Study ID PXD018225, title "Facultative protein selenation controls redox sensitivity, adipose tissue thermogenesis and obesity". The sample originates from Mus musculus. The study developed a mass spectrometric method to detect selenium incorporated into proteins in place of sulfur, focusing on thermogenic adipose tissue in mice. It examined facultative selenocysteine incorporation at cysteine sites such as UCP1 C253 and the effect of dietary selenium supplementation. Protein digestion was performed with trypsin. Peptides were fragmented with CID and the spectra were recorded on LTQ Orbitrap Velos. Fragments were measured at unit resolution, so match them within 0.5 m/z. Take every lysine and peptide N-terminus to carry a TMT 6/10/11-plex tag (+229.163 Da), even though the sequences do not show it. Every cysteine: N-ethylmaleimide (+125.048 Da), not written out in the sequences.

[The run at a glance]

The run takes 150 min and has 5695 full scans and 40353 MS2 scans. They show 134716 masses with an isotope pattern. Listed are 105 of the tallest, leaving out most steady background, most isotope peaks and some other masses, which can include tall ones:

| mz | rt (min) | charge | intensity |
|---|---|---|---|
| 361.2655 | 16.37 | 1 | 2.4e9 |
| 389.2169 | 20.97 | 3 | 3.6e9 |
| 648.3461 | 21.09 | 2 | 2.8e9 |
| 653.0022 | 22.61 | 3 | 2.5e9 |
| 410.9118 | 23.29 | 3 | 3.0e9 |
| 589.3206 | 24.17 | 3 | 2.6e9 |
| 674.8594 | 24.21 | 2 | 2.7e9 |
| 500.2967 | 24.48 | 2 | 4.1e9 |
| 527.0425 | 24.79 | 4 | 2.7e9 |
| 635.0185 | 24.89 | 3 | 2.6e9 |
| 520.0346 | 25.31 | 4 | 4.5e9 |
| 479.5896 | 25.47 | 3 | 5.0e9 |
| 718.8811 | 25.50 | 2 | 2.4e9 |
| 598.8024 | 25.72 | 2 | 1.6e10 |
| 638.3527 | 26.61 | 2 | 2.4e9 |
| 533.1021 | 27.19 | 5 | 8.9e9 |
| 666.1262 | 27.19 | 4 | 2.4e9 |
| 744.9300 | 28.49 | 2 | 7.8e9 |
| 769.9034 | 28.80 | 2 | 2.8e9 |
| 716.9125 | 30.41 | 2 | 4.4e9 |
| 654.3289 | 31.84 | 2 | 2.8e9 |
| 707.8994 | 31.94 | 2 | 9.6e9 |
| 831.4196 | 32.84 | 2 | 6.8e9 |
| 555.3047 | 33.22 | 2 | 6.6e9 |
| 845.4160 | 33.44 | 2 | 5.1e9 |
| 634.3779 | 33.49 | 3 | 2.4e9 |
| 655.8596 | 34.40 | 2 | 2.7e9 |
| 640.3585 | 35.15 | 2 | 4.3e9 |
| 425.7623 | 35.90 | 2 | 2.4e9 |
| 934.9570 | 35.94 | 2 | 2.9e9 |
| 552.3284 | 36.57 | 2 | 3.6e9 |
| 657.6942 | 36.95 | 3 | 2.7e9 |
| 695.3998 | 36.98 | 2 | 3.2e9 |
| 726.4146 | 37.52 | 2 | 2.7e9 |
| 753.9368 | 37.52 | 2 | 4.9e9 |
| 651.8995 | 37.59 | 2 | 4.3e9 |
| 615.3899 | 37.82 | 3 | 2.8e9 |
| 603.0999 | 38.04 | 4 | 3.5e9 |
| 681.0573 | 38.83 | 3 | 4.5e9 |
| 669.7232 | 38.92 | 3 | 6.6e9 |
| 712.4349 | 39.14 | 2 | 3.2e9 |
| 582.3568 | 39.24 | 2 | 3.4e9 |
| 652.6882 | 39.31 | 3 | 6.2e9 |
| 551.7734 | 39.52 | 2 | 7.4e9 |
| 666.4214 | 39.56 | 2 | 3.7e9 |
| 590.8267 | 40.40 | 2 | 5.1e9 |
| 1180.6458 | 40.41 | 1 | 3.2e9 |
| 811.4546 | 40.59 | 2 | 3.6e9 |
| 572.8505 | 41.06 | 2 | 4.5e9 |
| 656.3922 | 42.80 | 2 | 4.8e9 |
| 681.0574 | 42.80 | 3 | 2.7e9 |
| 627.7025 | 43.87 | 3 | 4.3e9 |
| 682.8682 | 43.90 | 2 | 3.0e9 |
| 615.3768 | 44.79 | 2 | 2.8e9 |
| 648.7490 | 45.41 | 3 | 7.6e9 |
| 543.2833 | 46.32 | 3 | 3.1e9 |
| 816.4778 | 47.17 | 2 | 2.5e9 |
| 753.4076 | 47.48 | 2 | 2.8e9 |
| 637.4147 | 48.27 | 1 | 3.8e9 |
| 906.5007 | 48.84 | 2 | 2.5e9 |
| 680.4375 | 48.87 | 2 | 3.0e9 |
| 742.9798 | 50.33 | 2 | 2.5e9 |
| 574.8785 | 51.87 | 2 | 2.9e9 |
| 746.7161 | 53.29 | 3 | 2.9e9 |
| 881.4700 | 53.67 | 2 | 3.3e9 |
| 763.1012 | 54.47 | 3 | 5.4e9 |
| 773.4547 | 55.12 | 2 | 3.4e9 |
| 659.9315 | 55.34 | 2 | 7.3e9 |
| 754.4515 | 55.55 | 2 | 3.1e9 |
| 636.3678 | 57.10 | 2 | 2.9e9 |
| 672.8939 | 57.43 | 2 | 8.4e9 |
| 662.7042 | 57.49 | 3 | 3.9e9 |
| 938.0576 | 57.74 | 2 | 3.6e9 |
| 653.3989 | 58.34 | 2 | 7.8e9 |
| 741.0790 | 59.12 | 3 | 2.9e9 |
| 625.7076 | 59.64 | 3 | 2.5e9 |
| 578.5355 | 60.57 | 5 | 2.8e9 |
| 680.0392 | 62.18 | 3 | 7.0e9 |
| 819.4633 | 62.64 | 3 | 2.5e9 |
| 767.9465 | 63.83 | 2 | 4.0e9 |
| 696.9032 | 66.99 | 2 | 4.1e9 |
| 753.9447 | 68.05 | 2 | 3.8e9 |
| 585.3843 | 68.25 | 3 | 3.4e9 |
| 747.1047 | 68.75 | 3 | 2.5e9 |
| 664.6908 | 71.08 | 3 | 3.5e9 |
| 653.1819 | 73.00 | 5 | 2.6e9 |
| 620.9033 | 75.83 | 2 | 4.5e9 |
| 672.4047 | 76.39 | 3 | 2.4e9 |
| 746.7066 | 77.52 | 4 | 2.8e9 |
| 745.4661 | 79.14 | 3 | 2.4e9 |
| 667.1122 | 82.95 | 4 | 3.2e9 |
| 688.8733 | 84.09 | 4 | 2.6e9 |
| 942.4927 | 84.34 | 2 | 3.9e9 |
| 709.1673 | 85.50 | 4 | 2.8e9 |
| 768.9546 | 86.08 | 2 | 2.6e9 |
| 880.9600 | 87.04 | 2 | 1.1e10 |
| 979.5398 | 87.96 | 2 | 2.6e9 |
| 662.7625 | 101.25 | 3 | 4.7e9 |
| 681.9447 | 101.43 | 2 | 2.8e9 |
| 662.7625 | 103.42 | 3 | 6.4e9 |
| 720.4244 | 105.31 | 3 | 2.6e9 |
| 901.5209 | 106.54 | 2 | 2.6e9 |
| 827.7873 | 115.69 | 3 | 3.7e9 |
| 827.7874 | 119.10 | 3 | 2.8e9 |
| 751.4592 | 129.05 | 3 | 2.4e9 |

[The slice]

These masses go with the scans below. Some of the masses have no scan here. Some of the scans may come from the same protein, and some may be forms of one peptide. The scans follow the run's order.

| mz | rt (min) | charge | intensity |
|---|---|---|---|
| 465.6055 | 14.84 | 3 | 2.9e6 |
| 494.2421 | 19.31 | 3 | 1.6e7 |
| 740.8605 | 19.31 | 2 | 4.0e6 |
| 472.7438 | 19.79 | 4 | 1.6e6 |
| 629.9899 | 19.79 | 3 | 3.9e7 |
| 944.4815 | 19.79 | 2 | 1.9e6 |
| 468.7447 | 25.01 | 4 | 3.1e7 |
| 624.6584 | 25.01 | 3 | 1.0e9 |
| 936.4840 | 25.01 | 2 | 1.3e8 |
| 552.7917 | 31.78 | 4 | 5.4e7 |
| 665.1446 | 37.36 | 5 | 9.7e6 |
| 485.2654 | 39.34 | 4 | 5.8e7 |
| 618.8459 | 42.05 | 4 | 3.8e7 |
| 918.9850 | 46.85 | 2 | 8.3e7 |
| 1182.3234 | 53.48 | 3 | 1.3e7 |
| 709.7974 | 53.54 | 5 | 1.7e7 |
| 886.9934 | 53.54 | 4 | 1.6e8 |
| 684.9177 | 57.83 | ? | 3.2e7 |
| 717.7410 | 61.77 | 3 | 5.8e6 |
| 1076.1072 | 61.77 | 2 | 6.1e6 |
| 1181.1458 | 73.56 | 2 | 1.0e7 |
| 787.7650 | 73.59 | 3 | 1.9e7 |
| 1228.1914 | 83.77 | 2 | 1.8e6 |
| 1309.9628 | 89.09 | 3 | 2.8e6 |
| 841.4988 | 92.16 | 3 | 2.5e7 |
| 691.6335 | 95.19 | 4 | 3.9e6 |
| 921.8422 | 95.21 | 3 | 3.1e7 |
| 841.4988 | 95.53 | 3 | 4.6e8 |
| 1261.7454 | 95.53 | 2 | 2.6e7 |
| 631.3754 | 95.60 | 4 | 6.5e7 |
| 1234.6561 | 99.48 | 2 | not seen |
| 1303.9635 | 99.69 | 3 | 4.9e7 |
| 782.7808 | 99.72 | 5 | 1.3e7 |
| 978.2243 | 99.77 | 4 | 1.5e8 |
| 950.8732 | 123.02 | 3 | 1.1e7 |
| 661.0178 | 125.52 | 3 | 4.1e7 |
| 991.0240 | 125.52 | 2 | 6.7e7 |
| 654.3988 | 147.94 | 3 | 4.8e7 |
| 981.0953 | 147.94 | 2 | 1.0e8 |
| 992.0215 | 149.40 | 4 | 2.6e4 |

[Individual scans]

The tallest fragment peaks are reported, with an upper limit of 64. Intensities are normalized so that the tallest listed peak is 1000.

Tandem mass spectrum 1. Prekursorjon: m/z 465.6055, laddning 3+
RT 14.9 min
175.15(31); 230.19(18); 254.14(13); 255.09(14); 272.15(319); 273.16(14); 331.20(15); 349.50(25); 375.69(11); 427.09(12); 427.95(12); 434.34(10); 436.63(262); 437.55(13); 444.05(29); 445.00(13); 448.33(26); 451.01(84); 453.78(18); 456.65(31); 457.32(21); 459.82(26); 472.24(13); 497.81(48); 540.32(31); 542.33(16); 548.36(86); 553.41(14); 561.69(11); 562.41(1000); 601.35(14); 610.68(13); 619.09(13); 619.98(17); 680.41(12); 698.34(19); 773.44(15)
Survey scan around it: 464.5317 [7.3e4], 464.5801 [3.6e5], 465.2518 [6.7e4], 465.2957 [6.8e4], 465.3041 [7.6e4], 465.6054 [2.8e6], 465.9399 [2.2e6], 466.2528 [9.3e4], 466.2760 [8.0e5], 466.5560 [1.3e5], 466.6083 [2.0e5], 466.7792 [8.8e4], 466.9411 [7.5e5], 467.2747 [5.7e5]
Fragment annotation: 175.15 [y1]; 272.15 [y2]; 456.65 [y8++]; 459.82 [prec-H2O+++]; 497.81 [b7++]; 562.41 [b8++]
Sequence: RPLTPEAEPR
Confidence: confident
Not ruled out: none found

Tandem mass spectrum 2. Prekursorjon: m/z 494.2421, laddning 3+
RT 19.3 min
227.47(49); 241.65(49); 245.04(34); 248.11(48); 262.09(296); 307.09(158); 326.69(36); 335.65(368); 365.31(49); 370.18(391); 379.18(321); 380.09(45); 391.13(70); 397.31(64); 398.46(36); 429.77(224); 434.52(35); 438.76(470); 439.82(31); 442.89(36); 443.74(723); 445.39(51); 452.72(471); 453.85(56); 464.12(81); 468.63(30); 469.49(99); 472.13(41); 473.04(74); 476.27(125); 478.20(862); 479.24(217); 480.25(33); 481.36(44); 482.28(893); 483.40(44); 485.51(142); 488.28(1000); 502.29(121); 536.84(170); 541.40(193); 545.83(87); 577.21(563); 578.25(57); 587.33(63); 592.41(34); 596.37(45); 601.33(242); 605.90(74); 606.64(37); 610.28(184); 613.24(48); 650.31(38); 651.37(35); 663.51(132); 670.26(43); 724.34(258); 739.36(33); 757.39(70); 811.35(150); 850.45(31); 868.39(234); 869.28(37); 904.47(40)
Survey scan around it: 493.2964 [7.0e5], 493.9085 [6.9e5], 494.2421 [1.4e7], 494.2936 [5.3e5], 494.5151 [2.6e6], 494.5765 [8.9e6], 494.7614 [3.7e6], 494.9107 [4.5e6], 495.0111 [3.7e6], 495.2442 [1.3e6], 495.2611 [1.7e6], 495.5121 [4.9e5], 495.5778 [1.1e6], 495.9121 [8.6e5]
Fragment annotation: 241.65 [b2++]; 262.09 [y2]; 307.09 [b3++]; 335.65 [b4++]; 370.18 [b5-H2O++]; 379.18 [b5++]; 391.13 [y3]; 443.74 [b6-H2O++]; 452.72 [b6++]; 464.12 [b2-H2O]; 478.20 [y4]; 479.24 [y4 13C]; 482.28 [b2]; 483.40 [b2 13C]; 488.28 [prec-H2O+++]; 502.29 [b7++]; 536.84 [b8-H2O++]; 545.83 [b8++]; 577.21 [y5]; 578.25 [y5 13C]; 601.33 [b9-H2O++]; 610.28 [b9++]; 613.24 [b3]; 670.26 [b4]; 724.34 [y6]; 739.36 [b5-H2O]; 757.39 [b5]; 811.35 [y7]; 868.39 [y8]; 869.28 [y8 13C]; 904.47 [b6]
Sequence: DHMGSFVSESR
Confidence: confident
Not ruled out: none found

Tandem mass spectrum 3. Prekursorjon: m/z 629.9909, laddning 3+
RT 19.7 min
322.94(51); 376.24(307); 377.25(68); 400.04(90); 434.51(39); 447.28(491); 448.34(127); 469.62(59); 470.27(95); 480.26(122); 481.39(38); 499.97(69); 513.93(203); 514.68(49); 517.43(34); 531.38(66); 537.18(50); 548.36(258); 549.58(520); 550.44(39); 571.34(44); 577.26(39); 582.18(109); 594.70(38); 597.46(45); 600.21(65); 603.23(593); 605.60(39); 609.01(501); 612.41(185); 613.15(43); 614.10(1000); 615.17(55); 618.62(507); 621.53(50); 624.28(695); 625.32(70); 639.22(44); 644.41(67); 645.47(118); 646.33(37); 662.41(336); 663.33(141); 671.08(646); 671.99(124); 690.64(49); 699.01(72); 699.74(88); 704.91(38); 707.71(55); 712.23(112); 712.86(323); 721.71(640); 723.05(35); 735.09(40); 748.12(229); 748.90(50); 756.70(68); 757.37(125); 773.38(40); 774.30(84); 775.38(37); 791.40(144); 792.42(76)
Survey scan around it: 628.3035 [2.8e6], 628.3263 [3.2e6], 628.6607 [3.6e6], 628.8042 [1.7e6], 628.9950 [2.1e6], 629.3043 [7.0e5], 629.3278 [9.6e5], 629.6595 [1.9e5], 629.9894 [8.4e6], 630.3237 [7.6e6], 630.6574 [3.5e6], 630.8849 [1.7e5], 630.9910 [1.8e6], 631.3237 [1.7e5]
Fragment annotation: 376.24 [y1]; 377.25 [y1 13C]; 447.28 [y2]; 448.34 [y2 13C]; 480.26 [b2]; 481.39 [b2 13C]; 513.93 [b6++]; 548.36 [y3]; 549.58 [b7++]; 603.23 [y8++]; 614.10 [b8++]; 624.28 [prec-H2O+++]; 644.41 [y4-H2O]; 662.41 [y4]; 663.33 [y4 13C]; 671.08 [b9++]; 704.91 [y10++]; 721.71 [b10++]; 774.30 [y5-NH3]; 775.38 [y5-NH3 13C]; 791.40 [y5]; 792.42 [y5 13C]
Sequence: IHM(ox)GNCAENTAK
Confidence: confident
Not ruled out: none found

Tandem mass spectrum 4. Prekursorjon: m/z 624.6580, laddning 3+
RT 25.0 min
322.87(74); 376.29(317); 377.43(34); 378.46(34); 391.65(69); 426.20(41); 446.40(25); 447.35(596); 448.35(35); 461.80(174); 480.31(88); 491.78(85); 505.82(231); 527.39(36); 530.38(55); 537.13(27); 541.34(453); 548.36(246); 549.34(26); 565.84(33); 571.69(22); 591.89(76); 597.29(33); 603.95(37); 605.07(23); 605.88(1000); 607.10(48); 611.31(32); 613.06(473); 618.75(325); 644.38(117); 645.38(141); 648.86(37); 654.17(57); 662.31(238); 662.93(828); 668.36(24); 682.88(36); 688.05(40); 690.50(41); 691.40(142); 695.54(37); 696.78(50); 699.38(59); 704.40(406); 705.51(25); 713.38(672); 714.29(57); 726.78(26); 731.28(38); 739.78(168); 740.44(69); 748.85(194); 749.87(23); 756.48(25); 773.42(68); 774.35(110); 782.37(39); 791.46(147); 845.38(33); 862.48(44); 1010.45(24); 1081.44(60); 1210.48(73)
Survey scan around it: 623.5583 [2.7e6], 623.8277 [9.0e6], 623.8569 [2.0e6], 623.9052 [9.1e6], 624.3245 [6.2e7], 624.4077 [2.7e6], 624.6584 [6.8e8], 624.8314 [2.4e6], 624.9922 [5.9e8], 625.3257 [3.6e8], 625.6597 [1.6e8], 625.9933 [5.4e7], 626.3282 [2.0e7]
Relative to scan 3, the neutral mass is about 16.00 Da lighter. Shared peaks include that scan's b2, y1, y2, y3, y4 and y5. Shifted by that mass, divided by the ion's charge: that scan's b6++ to 505.82, b7++ to 541.34, b8++ to 605.88, b9++ to 662.93, b10++ to 713.38.
Fragment annotation: 376.29 [y1]; 377.43 [y1 13C]; 447.35 [y2]; 448.35 [y2 13C]; 480.31 [b2]; 505.82 [b6++]; 530.38 [y3-H2O]; 541.34 [b7++]; 548.36 [y3]; 549.34 [y3 13C]; 605.88 [b8++]; 611.31 [b3]; 618.75 [prec-H2O+++]; 644.38 [y4-H2O]; 645.38 [y4-NH3]; 662.31 [y4]; 662.93 [b9++]; 668.36 [b4]; 696.78 [y10++]; 704.40 [b10-H2O++]; 713.38 [b10++]; 739.78 [b11-H2O++]; 748.85 [b11++]; 773.42 [y5-H2O]; 774.35 [y5-NH3]; 782.37 [b5]; 791.46 [y5]; 862.48 [y6]; 1010.45 [b6]; 1081.44 [b7]; 1210.48 [b8]
Sequence: IHMGNCAENTAK
Confidence: confident
Not ruled out: none found

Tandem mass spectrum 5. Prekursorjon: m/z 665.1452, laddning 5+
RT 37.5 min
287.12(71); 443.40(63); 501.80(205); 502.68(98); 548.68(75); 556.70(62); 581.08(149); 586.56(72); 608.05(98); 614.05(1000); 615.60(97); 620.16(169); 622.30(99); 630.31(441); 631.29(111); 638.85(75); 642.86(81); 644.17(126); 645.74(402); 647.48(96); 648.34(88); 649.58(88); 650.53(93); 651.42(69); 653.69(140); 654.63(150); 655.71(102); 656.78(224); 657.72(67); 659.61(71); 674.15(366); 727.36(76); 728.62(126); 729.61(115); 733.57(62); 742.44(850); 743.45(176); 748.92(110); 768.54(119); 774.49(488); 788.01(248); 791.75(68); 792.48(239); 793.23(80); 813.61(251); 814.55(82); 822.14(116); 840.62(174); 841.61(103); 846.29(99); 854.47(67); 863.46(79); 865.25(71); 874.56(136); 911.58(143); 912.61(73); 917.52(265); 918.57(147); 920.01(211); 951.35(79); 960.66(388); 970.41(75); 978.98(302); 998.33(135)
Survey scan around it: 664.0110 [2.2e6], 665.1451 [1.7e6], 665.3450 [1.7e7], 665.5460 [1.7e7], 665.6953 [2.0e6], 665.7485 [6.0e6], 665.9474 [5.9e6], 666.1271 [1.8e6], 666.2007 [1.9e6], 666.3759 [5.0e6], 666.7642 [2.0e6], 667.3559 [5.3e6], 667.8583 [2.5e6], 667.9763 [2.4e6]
Fragment annotation: 287.12 [y4++]; 501.80 [b7++]; 586.56 [y9++]; 614.05 [y14+++]; 630.31 [b4]; 631.29 [b4 13C]; 656.78 [y15+++]; 742.44 [b12++]; 774.49 [y19+++]; 822.14 [y12++]; 840.62 [b14++]; 846.29 [b6]; 920.01 [y14++]
Sequence: TSPDSERPPASEPVWERPWSVEEIRR
Confidence: fairly confident
Not ruled out: none found

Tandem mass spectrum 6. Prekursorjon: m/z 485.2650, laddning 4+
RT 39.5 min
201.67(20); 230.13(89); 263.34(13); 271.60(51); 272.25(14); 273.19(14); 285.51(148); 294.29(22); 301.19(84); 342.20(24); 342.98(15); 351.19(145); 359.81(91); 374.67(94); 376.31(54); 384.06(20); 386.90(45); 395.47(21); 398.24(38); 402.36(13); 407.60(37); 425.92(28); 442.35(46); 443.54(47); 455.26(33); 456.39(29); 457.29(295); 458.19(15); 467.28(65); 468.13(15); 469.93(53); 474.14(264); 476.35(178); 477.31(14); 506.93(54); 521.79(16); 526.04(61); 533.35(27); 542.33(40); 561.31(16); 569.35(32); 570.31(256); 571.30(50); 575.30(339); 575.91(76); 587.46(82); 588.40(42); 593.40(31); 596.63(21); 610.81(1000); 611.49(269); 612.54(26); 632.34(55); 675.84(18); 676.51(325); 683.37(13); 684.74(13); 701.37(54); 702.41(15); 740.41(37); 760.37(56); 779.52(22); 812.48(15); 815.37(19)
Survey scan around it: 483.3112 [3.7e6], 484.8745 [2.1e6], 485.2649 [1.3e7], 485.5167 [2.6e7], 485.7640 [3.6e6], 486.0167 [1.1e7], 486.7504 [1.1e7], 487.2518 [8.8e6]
Fragment annotation: 230.13 [b3++]; 359.81 [y6++]; 575.30 [b9++ or y10++]; 610.81 [b10++]; 701.37 [y6-NH3]; 702.41 [y6-NH3 13C]; 740.41 [y13++]
Sequence: GGDLMSFLVASQTVQR
Confidence: fairly confident
Not ruled out: none found

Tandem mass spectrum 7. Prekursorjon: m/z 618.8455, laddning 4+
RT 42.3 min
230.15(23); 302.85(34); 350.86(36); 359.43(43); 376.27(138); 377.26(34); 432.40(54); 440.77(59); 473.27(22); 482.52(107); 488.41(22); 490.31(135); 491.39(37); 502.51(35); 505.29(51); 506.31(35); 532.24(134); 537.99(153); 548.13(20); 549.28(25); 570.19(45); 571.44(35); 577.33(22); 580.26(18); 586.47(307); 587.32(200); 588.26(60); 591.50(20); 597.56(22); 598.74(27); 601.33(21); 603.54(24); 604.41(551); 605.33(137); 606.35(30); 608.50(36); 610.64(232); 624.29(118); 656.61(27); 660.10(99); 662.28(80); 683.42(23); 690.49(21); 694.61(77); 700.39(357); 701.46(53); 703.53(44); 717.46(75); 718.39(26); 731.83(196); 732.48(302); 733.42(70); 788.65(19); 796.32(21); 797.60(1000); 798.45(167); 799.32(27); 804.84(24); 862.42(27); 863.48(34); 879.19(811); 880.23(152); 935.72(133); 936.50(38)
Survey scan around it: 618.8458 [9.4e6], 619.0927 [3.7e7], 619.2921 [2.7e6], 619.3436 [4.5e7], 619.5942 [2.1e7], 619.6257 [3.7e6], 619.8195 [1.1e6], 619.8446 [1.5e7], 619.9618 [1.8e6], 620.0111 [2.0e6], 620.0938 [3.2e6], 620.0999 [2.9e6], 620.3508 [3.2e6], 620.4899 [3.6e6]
Fragment annotation: nothing assigned
Sequence: no confident match

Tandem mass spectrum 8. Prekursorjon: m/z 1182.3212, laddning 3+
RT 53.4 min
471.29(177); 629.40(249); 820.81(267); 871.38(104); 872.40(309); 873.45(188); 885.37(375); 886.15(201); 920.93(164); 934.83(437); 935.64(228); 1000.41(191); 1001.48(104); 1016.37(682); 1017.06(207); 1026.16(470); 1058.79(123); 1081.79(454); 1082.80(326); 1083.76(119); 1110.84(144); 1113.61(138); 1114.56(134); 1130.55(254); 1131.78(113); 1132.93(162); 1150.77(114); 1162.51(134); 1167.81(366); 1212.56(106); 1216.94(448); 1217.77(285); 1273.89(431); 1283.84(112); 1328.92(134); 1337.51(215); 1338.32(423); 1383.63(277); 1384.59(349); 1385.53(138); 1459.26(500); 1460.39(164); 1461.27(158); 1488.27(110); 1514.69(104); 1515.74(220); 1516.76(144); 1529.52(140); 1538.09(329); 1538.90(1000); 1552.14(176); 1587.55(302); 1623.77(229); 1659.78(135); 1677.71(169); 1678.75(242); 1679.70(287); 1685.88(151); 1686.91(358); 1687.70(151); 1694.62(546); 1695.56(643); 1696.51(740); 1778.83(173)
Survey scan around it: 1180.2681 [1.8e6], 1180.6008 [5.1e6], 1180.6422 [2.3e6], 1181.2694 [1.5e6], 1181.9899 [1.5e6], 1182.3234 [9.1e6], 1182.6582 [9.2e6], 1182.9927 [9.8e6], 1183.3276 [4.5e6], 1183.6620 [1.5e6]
Fragment annotation: 471.29 [b3]; 629.40 [y6]; 820.81 [b9++]; 872.40 [y9]; 873.45 [y9 13C]; 885.37 [b10++]; 934.83 [b11++]; 1000.41 [y10]; 1001.48 [y10 13C]; 1016.37 [b12++]; 1081.79 [b13++]; 1113.61 [y11]; 1212.56 [y12]; 1216.94 [b16++]; 1337.51 [b18++]; 1383.63 [y14]; 1459.26 [b21++]; 1514.69 [y15]; 1538.09 [y24++]; 1677.71 [y16]; 1685.88 [b26++]
Sequence: AGIPKEEVKEVYMGNVIQGGEGQAPTR
Confidence: confident
Not ruled out: none found

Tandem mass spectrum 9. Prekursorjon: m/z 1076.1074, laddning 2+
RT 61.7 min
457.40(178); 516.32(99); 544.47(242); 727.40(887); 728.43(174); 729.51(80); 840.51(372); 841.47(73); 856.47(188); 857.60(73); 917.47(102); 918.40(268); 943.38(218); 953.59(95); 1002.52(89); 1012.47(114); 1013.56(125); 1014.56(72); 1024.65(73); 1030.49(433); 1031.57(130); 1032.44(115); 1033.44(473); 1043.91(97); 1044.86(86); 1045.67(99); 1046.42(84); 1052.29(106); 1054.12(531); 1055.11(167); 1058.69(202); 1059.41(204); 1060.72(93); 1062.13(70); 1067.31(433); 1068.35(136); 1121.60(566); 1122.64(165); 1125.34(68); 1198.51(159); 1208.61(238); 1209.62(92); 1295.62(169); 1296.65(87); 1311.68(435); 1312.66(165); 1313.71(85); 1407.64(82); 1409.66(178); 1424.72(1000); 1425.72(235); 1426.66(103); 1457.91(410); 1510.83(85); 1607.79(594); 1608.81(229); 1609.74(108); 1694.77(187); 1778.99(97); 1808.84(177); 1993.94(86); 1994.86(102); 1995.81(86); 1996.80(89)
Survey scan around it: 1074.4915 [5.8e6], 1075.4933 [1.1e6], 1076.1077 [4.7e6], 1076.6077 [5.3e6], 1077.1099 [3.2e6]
Fragment annotation: 457.40 [b2]; 516.32 [a3]; 727.40 [y7]; 728.43 [y7 13C]; 840.51 [y8]; 841.47 [y8 13C]; 856.47 [b6]; 857.60 [b6 13C]; 943.38 [b7]; 953.59 [y9]; 1002.52 [a8]; 1012.47 [b8-H2O]; 1013.56 [b8-NH3]; 1014.56 [b8-NH3 13C]; 1024.65 [y10]; 1030.49 [b8]; 1031.57 [b8 13C]; 1067.31 [prec-H2O++]; 1121.60 [y11]; 1122.64 [y11 13C]; 1198.51 [b10]; 1208.61 [y12]; 1209.62 [y12 13C]; 1295.62 [y13]; 1296.65 [y13 13C]; 1311.68 [b11]; 1312.66 [b11 13C]; 1407.64 [b12-NH3]; 1409.66 [y14]; 1424.72 [b12]; 1425.72 [b12 13C]; 1510.83 [y15]; 1607.79 [y16]; 1694.77 [y17]; 1778.99 [b16]; 1808.84 [y18]
Sequence: LNSPTNSSPALLPSAVTPR
Confidence: confident
Not ruled out: none found

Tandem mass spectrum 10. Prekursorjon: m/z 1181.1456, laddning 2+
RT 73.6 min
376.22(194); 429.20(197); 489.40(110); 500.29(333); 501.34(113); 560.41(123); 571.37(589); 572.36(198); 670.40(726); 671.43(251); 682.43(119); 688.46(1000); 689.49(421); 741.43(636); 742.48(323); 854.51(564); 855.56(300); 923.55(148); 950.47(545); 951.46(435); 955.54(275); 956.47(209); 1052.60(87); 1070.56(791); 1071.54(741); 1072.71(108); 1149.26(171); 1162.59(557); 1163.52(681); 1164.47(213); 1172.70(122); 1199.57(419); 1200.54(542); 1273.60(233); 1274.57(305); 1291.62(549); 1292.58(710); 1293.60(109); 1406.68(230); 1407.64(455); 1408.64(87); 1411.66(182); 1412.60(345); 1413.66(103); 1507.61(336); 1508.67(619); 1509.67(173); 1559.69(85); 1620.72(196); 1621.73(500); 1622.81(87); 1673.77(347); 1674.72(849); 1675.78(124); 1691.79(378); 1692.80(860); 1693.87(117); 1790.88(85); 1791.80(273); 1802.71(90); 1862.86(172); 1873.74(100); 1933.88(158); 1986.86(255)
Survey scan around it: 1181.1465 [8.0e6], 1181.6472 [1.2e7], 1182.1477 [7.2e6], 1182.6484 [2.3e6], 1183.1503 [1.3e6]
Fragment annotation: 376.22 [y1]; 429.20 [b2]; 489.40 [y2]; 500.29 [b3]; 501.34 [b3 13C]; 560.41 [y3]; 571.37 [b4]; 572.36 [b4 13C]; 670.40 [b5]; 688.46 [y5]; 689.49 [y5 13C]; 741.43 [b6]; 742.48 [b6 13C]; 854.51 [b7]; 855.56 [b7 13C]; 950.47 [y7]; 955.54 [b8]; 956.47 [b8 13C]; 1052.60 [b9-H2O]; 1070.56 [b9]; 1162.59 [y9]; 1199.57 [b10]; 1273.60 [y10-H2O]; 1291.62 [y10]; 1406.68 [y11]; 1411.66 [b12]; 1507.61 [y12]; 1620.72 [y13]; 1673.77 [b14]; 1691.79 [y14]; 1790.88 [y15]
Sequence: QAAAVALTDEPDFDGAALK
Confidence: confident
Not ruled out: none found

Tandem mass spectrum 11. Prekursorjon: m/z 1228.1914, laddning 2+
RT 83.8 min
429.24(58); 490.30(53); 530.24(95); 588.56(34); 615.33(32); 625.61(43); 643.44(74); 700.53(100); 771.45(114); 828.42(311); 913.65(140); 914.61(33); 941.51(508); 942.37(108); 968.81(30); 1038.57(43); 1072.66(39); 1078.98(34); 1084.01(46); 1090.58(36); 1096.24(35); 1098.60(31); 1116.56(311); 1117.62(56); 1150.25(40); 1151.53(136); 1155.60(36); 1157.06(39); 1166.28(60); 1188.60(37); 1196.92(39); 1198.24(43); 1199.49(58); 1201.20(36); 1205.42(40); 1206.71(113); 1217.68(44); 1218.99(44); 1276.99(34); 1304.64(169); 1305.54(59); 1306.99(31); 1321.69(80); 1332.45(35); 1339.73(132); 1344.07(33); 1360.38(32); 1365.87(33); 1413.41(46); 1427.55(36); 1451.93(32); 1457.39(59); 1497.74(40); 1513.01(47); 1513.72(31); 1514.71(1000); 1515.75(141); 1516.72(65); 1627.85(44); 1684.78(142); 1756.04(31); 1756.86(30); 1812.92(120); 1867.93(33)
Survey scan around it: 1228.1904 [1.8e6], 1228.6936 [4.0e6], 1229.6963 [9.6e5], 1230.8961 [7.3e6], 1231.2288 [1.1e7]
Fragment annotation: 429.24 [b2]; 490.30 [y2]; 530.24 [b3]; 615.33 [a4]; 643.44 [b4]; 700.53 [y10-H2O++ or b5]; 771.45 [b6]; 828.42 [b7]; 913.65 [a8]; 941.51 [b8]; 942.37 [b8 13C]; 1038.57 [b9]; 1098.60 [y7-H2O]; 1116.56 [y7]; 1117.62 [y7 13C]; 1151.53 [b10]; 1199.49 [y8-H2O]; 1217.68 [y8]; 1304.64 [y9]; 1305.54 [y9 13C]; 1321.69 [b12-H2O]; 1339.73 [b12]; 1497.74 [y11-NH3]; 1514.71 [y11]; 1515.75 [y11 13C]; 1627.85 [y12]; 1684.78 [y13]; 1756.04 [y14]; 1756.86 [y14 13C]; 1812.92 [y15]
Sequence: QATLGAGLPISTPCTTVNK
Confidence: confident
Not ruled out: none found

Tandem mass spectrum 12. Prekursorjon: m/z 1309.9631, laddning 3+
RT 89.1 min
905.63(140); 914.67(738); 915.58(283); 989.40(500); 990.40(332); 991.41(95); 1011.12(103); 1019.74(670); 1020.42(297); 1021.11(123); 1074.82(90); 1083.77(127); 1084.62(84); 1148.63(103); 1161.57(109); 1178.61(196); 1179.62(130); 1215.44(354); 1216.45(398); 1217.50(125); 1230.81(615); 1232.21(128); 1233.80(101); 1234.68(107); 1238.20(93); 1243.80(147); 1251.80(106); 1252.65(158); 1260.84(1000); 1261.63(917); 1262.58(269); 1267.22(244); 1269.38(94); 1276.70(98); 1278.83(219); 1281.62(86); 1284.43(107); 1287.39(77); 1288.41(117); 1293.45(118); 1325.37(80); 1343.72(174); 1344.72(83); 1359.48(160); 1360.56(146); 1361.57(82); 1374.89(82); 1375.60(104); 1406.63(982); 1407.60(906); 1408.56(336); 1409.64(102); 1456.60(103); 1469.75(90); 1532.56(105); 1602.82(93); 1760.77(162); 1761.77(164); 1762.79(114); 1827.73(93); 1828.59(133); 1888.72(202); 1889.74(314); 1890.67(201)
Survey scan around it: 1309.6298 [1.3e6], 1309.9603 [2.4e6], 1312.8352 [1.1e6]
Fragment annotation: 914.67 [y17++]; 989.40 [y9]; 990.40 [y9 13C]; 1019.74 [y19++]; 1178.61 [b8]; 1179.62 [b8 13C]; 1215.44 [y11]; 1260.84 [y23++]; 1284.43 [y12-H2O or b20++]; 1293.45 [b9]; 1359.48 [y13]; 1360.56 [y13 13C]; 1374.89 [y25++]; 1406.63 [b10]; 1407.60 [b10 13C]; 1760.77 [b13]; 1761.77 [b13 13C]; 1827.73 [y17]; 1888.72 [b14]
Sequence: M(ox)LFSPEEVDLPQEQPLPDQQGSPEPGEESLSDR with an M+2 precursor
Confidence: leaning
Not ruled out: MLFSP(ox)EEVDLPQEQPLPDQQGSPEPGEESLSDR with an M+2 precursor (doubtful)

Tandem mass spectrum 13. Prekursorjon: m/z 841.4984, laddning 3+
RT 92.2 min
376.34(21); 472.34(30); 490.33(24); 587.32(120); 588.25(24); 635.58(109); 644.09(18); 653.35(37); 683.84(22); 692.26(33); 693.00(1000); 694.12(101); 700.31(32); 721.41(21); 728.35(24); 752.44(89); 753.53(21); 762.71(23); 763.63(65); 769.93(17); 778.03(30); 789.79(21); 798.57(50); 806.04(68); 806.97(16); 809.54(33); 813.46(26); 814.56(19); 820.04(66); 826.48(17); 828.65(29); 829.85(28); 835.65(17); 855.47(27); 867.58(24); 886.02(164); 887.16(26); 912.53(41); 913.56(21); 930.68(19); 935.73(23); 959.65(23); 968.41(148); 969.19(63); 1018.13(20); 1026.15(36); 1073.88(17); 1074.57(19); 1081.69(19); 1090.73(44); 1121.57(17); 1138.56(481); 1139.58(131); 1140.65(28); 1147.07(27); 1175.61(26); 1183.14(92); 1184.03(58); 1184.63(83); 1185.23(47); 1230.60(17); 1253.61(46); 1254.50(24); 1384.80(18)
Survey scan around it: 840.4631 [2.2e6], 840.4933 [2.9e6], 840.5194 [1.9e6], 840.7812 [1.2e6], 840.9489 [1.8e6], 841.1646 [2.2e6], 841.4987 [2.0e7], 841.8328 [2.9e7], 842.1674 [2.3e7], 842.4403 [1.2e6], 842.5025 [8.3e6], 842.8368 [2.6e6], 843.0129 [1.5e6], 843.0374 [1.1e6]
Fragment annotation: 376.34 [y1]; 490.33 [y2]; 587.32 [b3]; 588.25 [b3 13C]; 635.58 [b7++]; 653.35 [y3]; 693.00 [b8++]; 700.31 [b4]; 752.44 [y4]; 753.53 [y4 13C]; 778.03 [b10++]; 806.04 [y10++]; 813.46 [b5]; 828.65 [b11++]; 855.47 [y11++]; 867.58 [y5]; 886.02 [b12++]; 912.53 [b6]; 913.56 [b6 13C]; 935.73 [b13++]; 968.41 [y6]; 1026.15 [y14++]; 1090.73 [y15++]; 1138.56 [y8]; 1139.58 [y8 13C]; 1253.61 [y9]; 1254.50 [y9 13C]; 1384.80 [b8]
Sequence: LEDLIVKDGLTDVYNK
Confidence: confident
Not ruled out: none found

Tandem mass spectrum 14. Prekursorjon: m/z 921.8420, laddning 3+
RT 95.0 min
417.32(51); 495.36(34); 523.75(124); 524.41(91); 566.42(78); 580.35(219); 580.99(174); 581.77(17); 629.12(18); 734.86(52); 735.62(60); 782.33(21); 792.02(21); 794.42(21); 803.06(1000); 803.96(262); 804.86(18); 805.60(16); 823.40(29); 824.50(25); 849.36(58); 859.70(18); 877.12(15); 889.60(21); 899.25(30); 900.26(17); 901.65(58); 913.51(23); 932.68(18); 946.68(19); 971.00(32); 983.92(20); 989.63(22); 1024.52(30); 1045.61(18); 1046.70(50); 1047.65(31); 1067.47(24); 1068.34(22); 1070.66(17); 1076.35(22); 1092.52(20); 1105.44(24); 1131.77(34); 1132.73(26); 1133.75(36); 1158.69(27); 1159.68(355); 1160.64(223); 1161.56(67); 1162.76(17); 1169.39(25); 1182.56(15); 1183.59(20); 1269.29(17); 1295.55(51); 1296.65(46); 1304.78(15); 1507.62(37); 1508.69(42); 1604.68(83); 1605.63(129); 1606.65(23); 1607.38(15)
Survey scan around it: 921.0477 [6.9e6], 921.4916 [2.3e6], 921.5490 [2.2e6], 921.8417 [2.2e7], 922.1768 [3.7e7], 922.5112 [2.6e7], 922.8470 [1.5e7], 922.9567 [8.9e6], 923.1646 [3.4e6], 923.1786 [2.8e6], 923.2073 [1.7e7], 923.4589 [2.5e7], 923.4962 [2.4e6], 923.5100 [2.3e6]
Fragment annotation: 417.32 [b3++]; 495.36 [b5++]; 523.75 [b6++]; 580.35 [b7++]; 734.86 [b10++]; 803.06 [y14++]; 823.40 [y7]; 913.51 [b13++]; 971.00 [b14++]; 989.63 [b5]; 1046.70 [b6]; 1047.65 [b6 13C]; 1067.47 [y9]; 1133.75 [b17-H2O++]; 1159.68 [b7]; 1160.64 [b7 13C]; 1182.56 [y10]; 1295.55 [y11]; 1296.65 [y11 13C]; 1507.62 [y13]; 1508.69 [y13 13C]; 1604.68 [y14]
Sequence: KVFVGGLPPDIDEDEITASFR
Confidence: confident
Not ruled out: none found

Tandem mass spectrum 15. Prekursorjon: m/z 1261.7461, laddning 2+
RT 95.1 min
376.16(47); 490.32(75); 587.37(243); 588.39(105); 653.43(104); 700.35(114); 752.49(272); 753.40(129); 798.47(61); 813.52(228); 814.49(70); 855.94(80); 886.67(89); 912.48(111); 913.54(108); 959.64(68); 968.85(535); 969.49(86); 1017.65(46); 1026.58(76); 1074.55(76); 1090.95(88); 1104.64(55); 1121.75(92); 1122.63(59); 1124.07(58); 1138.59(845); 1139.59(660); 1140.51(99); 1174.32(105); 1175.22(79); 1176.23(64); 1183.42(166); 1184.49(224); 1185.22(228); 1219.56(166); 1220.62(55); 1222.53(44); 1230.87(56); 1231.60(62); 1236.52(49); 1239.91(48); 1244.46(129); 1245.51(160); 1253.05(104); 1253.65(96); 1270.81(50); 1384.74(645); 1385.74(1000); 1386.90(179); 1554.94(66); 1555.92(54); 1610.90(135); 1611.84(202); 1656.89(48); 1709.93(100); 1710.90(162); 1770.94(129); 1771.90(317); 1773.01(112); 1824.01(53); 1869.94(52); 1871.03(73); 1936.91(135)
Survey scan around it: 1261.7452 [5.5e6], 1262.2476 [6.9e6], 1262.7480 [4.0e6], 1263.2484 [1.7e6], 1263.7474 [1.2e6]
The same neutral mass as scan 13, in a different charge state, but 3 min later. Shared peaks include that scan's b8, y1, y2, y3, y4, y8, y9 and y15++.
Fragment annotation: 376.16 [y1]; 490.32 [y2]; 587.37 [b3]; 588.39 [b3 13C]; 653.43 [y3]; 700.35 [b4]; 752.49 [y4]; 753.40 [y4 13C]; 813.52 [b5]; 814.49 [b5 13C]; 912.48 [b6]; 959.64 [y13-H2O++]; 968.85 [y13++]; 1090.95 [y15++]; 1138.59 [y8]; 1139.59 [y8 13C]; 1236.52 [y9-NH3]; 1253.05 [prec-H2O++]; 1253.65 [y9]; 1384.74 [b8]; 1554.94 [b10]; 1555.92 [b10 13C]; 1610.90 [y10]; 1709.93 [y11]; 1770.94 [b12]; 1869.94 [b13]; 1871.03 [b13 13C]
Sequence: LEDLIVKDGLTDVYNK
Confidence: confident
Not ruled out: none found

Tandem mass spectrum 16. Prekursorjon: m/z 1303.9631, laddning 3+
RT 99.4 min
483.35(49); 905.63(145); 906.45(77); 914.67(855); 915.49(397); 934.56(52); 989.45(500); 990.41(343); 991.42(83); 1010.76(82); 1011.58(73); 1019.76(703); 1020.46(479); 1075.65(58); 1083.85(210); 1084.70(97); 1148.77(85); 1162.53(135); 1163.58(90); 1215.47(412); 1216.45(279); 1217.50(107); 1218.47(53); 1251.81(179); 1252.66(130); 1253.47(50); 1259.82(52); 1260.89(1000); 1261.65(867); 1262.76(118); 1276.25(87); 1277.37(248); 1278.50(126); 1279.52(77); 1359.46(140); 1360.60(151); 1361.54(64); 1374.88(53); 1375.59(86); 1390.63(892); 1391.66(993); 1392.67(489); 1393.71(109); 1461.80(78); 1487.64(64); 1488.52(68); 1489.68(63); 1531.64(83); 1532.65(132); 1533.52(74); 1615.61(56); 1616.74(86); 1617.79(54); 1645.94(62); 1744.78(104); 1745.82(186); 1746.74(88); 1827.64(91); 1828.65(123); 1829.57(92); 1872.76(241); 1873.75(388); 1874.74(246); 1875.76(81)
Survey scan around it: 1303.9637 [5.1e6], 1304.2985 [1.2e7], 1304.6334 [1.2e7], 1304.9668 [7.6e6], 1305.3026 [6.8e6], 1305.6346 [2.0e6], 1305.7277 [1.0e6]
Fragment annotation: 914.67 [y17++]; 934.56 [b6]; 989.45 [y9]; 990.41 [y9 13C]; 1019.76 [y19++]; 1083.85 [y20++]; 1162.53 [b8]; 1163.58 [b8 13C]; 1215.47 [y11]; 1216.45 [y11 13C]; 1260.89 [y23++]; 1276.25 [b20++]; 1277.37 [b9]; 1278.50 [b9 13C]; 1359.46 [y13]; 1374.88 [y25++]; 1390.63 [b10]; 1488.52 [y27++]; 1744.78 [b13]; 1827.64 [y17]; 1828.65 [y17 13C]; 1872.76 [b14]
Sequence: MLFSPEEVDLPQEQPLPDQQGSPEPGEESLSDR
Confidence: fairly confident
Not ruled out: none found

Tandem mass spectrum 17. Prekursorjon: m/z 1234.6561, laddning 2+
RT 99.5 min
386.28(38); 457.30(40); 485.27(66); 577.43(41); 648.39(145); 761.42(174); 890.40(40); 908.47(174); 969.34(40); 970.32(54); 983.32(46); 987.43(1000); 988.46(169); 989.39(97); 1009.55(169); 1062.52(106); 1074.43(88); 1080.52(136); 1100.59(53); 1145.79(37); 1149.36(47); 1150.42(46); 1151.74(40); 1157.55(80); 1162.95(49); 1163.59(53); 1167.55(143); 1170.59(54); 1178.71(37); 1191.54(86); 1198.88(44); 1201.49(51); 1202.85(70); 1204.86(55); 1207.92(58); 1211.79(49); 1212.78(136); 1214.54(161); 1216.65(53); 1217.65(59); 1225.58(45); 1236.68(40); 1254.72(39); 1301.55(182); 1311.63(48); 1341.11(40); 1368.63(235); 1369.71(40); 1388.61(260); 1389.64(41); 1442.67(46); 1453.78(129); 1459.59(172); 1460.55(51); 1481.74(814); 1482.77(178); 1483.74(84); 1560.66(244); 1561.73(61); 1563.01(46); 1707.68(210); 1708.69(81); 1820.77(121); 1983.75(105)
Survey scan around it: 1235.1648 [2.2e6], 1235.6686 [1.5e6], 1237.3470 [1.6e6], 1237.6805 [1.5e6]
Fragment annotation: 386.28 [b2]; 457.30 [a3]; 485.27 [b3]; 648.39 [b4]; 761.42 [b5]; 908.47 [b6]; 969.34 [y9-H2O]; 970.32 [y9-NH3]; 987.43 [y9]; 988.46 [y9 13C]; 1009.55 [b7]; 1062.52 [b8-H2O]; 1080.52 [b8]; 1100.59 [y10]; 1157.55 [y11]; 1167.55 [b9]; 1214.54 [y12]; 1225.58 [prec-H2O++]; 1236.68 [b10-H2O]; 1254.72 [b10]; 1301.55 [y13]; 1311.63 [b11]; 1368.63 [b12]; 1369.71 [b12 13C]; 1388.61 [y14]; 1389.64 [y14 13C]; 1442.67 [y15-NH3]; 1453.78 [a13]; 1459.59 [y15]; 1460.55 [y15 13C]; 1481.74 [b13]; 1482.77 [b13 13C]; 1560.66 [y16]; 1561.73 [y16 13C]; 1707.68 [y17]; 1708.69 [y17 13C]; 1820.77 [y18]; 1983.75 [y19]
Sequence: VGVYLFTASSGGLPPSEVTMAR
Confidence: fairly confident
Not ruled out: none found

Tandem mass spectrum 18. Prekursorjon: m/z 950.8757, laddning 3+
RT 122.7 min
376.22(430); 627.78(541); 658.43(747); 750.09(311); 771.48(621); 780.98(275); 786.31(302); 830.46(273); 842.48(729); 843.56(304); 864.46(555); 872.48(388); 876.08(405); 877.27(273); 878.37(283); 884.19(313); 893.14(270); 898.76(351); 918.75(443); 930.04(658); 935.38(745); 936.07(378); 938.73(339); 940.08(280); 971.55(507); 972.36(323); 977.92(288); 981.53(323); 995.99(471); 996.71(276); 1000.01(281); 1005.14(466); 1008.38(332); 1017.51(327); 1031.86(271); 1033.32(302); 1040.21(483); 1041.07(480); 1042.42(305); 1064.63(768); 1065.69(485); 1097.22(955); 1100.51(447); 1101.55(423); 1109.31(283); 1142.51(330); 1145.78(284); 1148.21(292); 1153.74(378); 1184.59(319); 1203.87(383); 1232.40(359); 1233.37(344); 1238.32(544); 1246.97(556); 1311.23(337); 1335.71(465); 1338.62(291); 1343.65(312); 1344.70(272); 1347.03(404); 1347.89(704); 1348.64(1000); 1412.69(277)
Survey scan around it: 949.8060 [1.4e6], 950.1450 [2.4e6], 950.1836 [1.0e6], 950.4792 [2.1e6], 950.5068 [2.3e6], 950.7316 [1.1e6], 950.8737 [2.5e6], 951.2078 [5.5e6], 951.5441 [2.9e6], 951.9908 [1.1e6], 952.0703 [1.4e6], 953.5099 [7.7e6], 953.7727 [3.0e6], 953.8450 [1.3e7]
Fragment annotation: 376.22 [y1]; 658.43 [b3]; 771.48 [b4]; 780.98 [y11-H2O++]; 842.48 [b5]; 843.56 [b5 13C]; 864.46 [y3]; 876.08 [y13++]; 971.55 [b6]; 972.36 [b6 13C]; 1005.14 [y15++]; 1031.86 [y16-H2O++ or y16-NH3++]; 1064.63 [y5]; 1065.69 [y5 13C]; 1097.22 [y17++]; 1100.51 [b7]; 1153.74 [y18++]; 1238.32 [b19++]; 1246.97 [y19++]; 1335.71 [y8]; 1343.65 [b10]; 1344.70 [b10 13C]
Sequence: EWLLAEETAATASAIEAMKK
Confidence: confident
Not ruled out: none found

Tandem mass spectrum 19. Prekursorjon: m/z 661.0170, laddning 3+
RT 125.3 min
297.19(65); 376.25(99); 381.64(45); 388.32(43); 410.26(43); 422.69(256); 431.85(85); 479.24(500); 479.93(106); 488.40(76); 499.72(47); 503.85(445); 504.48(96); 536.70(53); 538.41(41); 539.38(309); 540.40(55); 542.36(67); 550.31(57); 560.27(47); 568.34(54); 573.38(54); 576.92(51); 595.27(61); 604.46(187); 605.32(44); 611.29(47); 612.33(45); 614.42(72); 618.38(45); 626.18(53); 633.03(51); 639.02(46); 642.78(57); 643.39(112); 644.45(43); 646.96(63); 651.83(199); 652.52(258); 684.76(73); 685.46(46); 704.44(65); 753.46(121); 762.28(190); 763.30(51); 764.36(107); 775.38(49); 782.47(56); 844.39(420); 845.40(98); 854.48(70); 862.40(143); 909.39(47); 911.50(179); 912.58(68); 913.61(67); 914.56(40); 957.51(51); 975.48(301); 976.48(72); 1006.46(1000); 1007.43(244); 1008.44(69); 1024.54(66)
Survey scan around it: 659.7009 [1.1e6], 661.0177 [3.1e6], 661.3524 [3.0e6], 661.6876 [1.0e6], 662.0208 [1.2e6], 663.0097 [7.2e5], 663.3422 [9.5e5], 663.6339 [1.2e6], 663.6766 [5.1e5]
Fragment annotation: 431.85 [b6++]; 479.24 [b7-H2O++]; 503.85 [y8++]; 560.27 [y9++]; 573.38 [b3]; 704.44 [b4]; 762.28 [y6]; 763.30 [y6 13C]; 775.38 [b5]; 844.39 [b6-H2O]; 845.40 [b6-H2O 13C]; 862.40 [b6]; 909.39 [y7]; 975.48 [b7]; 976.48 [b7 13C]; 1006.46 [y8]; 1007.43 [y8 13C]
Sequence: ELTMASLPFPFDVER
Confidence: confident
Not ruled out: none found

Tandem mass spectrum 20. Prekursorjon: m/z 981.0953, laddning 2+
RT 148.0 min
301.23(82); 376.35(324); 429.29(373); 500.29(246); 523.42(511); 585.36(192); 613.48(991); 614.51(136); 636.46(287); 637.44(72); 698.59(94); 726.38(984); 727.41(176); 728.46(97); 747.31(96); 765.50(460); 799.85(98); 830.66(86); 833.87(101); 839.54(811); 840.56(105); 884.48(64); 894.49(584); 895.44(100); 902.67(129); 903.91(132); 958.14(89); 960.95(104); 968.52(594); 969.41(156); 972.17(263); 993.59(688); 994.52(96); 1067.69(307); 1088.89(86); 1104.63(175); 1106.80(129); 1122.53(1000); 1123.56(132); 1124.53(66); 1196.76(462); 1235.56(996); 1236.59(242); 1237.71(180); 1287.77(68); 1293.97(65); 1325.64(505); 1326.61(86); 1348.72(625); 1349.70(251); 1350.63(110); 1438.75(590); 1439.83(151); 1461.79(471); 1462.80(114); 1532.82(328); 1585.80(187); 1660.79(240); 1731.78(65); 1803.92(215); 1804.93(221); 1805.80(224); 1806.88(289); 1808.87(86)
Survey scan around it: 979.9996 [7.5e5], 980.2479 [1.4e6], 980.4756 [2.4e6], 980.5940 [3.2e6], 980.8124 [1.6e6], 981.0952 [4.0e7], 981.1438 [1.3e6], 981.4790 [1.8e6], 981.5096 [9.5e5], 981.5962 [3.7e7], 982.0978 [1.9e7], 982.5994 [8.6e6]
Fragment annotation: 301.23 [b1]; 376.35 [y1]; 429.29 [b2]; 500.29 [b3]; 523.42 [y2]; 585.36 [a4]; 613.48 [b4]; 614.51 [b4 13C]; 636.46 [y3]; 637.44 [y3 13C]; 698.59 [a5]; 726.38 [b5]; 727.41 [b5 13C]; 747.31 [y4-H2O]; 765.50 [y4]; 839.54 [b6]; 840.56 [b6 13C]; 894.49 [y5]; 895.44 [y5 13C]; 968.52 [b7]; 969.41 [b7 13C]; 972.17 [prec-H2O++]; 993.59 [y6]; 994.52 [y6 13C]; 1067.69 [b8]; 1104.63 [y7-H2O]; 1122.53 [y7]; 1123.56 [y7 13C]; 1196.76 [b9]; 1235.56 [y8]; 1236.59 [y8 13C]; 1325.64 [b10]; 1326.61 [b10 13C]; 1348.72 [y9]; 1349.70 [y9 13C]; 1438.75 [b11]; 1439.83 [b11 13C]; 1461.79 [y10]; 1462.80 [y10 13C]; 1532.82 [y11]; 1585.80 [b12]; 1660.79 [y12]
Sequence: AQALLLEVEEIFK
Confidence: confident
Not ruled out: none found

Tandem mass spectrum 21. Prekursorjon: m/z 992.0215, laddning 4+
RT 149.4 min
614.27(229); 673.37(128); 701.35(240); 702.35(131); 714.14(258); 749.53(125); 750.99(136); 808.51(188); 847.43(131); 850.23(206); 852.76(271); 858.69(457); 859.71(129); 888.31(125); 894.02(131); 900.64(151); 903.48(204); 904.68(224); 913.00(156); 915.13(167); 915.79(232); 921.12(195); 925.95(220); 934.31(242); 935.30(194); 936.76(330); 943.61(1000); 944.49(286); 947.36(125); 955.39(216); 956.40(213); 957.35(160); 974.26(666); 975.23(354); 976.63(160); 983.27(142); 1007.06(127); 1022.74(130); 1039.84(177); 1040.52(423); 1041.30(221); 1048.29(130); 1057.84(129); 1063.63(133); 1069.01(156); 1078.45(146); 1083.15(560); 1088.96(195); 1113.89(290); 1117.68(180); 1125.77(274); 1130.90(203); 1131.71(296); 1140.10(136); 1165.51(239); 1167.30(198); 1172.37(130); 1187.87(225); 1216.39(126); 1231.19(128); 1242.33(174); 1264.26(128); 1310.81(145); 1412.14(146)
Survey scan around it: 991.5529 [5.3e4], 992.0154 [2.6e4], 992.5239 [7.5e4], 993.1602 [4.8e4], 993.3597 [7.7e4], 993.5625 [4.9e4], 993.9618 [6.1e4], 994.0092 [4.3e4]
Fragment annotation: nothing assigned
Sequence: no peptide assigned

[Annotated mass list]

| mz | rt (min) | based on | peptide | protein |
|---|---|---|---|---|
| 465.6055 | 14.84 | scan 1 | RPLTPEAEPR | Sts |
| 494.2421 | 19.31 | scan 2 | DHMGSFVSESR | Abcb8 |
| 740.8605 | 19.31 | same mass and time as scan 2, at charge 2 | DHMGSFVSESR | Abcb8 |
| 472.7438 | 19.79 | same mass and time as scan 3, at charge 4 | IHM(ox)GNCAENTAK | Acat1 |
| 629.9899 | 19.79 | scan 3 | IHM(ox)GNCAENTAK | Acat1 |
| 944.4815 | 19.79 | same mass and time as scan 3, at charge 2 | IHM(ox)GNCAENTAK | Acat1 |
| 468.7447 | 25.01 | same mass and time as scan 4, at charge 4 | IHMGNCAENTAK | Acat1 |
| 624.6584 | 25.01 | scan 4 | IHMGNCAENTAK | Acat1 |
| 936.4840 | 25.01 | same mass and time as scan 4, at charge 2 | IHMGNCAENTAK | Acat1 |
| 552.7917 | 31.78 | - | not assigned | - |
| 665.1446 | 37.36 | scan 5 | TSPDSERPPASEPVWERPWSVEEIRR | Washc2 |
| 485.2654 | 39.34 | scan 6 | GGDLMSFLVASQTVQR | Abcb8 |
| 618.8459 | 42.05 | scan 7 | not assigned | - |
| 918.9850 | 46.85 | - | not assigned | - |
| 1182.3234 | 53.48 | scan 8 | AGIPKEEVKEVYMGNVIQGGEGQAPTR | Acat1 |
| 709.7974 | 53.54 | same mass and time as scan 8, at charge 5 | AGIPKEEVKEVYMGNVIQGGEGQAPTR | Acat1 |
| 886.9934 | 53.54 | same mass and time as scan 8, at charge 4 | AGIPKEEVKEVYMGNVIQGGEGQAPTR | Acat1 |
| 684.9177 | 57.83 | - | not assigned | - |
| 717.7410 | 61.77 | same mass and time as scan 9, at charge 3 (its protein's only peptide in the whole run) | LNSPTNSSPALLPSAVTPR | Rgcc (rests on one peptide) |
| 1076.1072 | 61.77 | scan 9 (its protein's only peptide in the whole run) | LNSPTNSSPALLPSAVTPR | Rgcc (rests on one peptide) |
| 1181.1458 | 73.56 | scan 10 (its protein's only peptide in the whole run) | QAAAVALTDEPDFDGAALK | Utp3 (rests on one peptide) |
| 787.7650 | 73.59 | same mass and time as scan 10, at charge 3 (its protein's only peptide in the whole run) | QAAAVALTDEPDFDGAALK | Utp3 (rests on one peptide) |
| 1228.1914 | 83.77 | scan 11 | QATLGAGLPISTPCTTVNK | Acat1 |
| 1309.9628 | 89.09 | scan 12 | M(ox)LFSPEEVDLPQEQPLPDQQGSPEPGEESLSDR with an M+2 precursor (site uncertain) | P3h1 |
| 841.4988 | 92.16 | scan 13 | LEDLIVKDGLTDVYNK | Acat1 |
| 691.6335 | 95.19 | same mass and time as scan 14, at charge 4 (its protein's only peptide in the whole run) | KVFVGGLPPDIDEDEITASFR | Cpeb2 (or a close relative) (rests on one peptide) |
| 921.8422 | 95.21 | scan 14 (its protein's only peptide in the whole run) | KVFVGGLPPDIDEDEITASFR | Cpeb2 (or a close relative) (rests on one peptide) |
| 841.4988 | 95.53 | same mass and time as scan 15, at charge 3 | LEDLIVKDGLTDVYNK | Acat1 |
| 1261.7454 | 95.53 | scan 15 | LEDLIVKDGLTDVYNK | Acat1 |
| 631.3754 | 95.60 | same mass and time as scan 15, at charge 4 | LEDLIVKDGLTDVYNK | Acat1 |
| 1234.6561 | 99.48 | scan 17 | VGVYLFTASSGGLPPSEVTMAR | Sts |
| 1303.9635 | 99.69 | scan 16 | MLFSPEEVDLPQEQPLPDQQGSPEPGEESLSDR | P3h1 |
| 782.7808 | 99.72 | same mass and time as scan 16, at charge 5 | MLFSPEEVDLPQEQPLPDQQGSPEPGEESLSDR | P3h1 |
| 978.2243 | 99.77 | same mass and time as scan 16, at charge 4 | MLFSPEEVDLPQEQPLPDQQGSPEPGEESLSDR | P3h1 |
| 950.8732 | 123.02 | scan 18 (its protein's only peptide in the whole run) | EWLLAEETAATASAIEAMKK | Triobp (rests on one peptide) |
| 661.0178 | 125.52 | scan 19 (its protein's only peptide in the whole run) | ELTMASLPFPFDVER | Xrn2 (rests on one peptide) |
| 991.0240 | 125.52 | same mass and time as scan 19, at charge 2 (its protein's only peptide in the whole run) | ELTMASLPFPFDVER | Xrn2 (rests on one peptide) |
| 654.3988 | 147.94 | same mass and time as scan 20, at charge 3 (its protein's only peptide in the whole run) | AQALLLEVEEIFK | Entpd5 (rests on one peptide) |
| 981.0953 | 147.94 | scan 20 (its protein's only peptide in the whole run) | AQALLLEVEEIFK | Entpd5 (rests on one peptide) |
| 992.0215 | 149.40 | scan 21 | not assigned | - |

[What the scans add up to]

- Scans 1 and 17: 2 peptides of Steryl-sulfatase (Sts, P50427). These scans cover residues 107-128 and 520-529 of its 624 residues.
- Scans 2 and 6: 2 peptides of Mitochondrial potassium channel ATP-binding subunit (Abcb8, Q9CXJ4). These scans cover residues 164-174 and 390-405 of its 717 residues.
- Scans 3, 4, 8, 11, 13 and 15: 4 peptides of Acetyl-CoA acetyltransferase, mitochondrial (Acat1, Q8QZT1). These scans cover residues 76-121 and 172-199 of its 424 residues.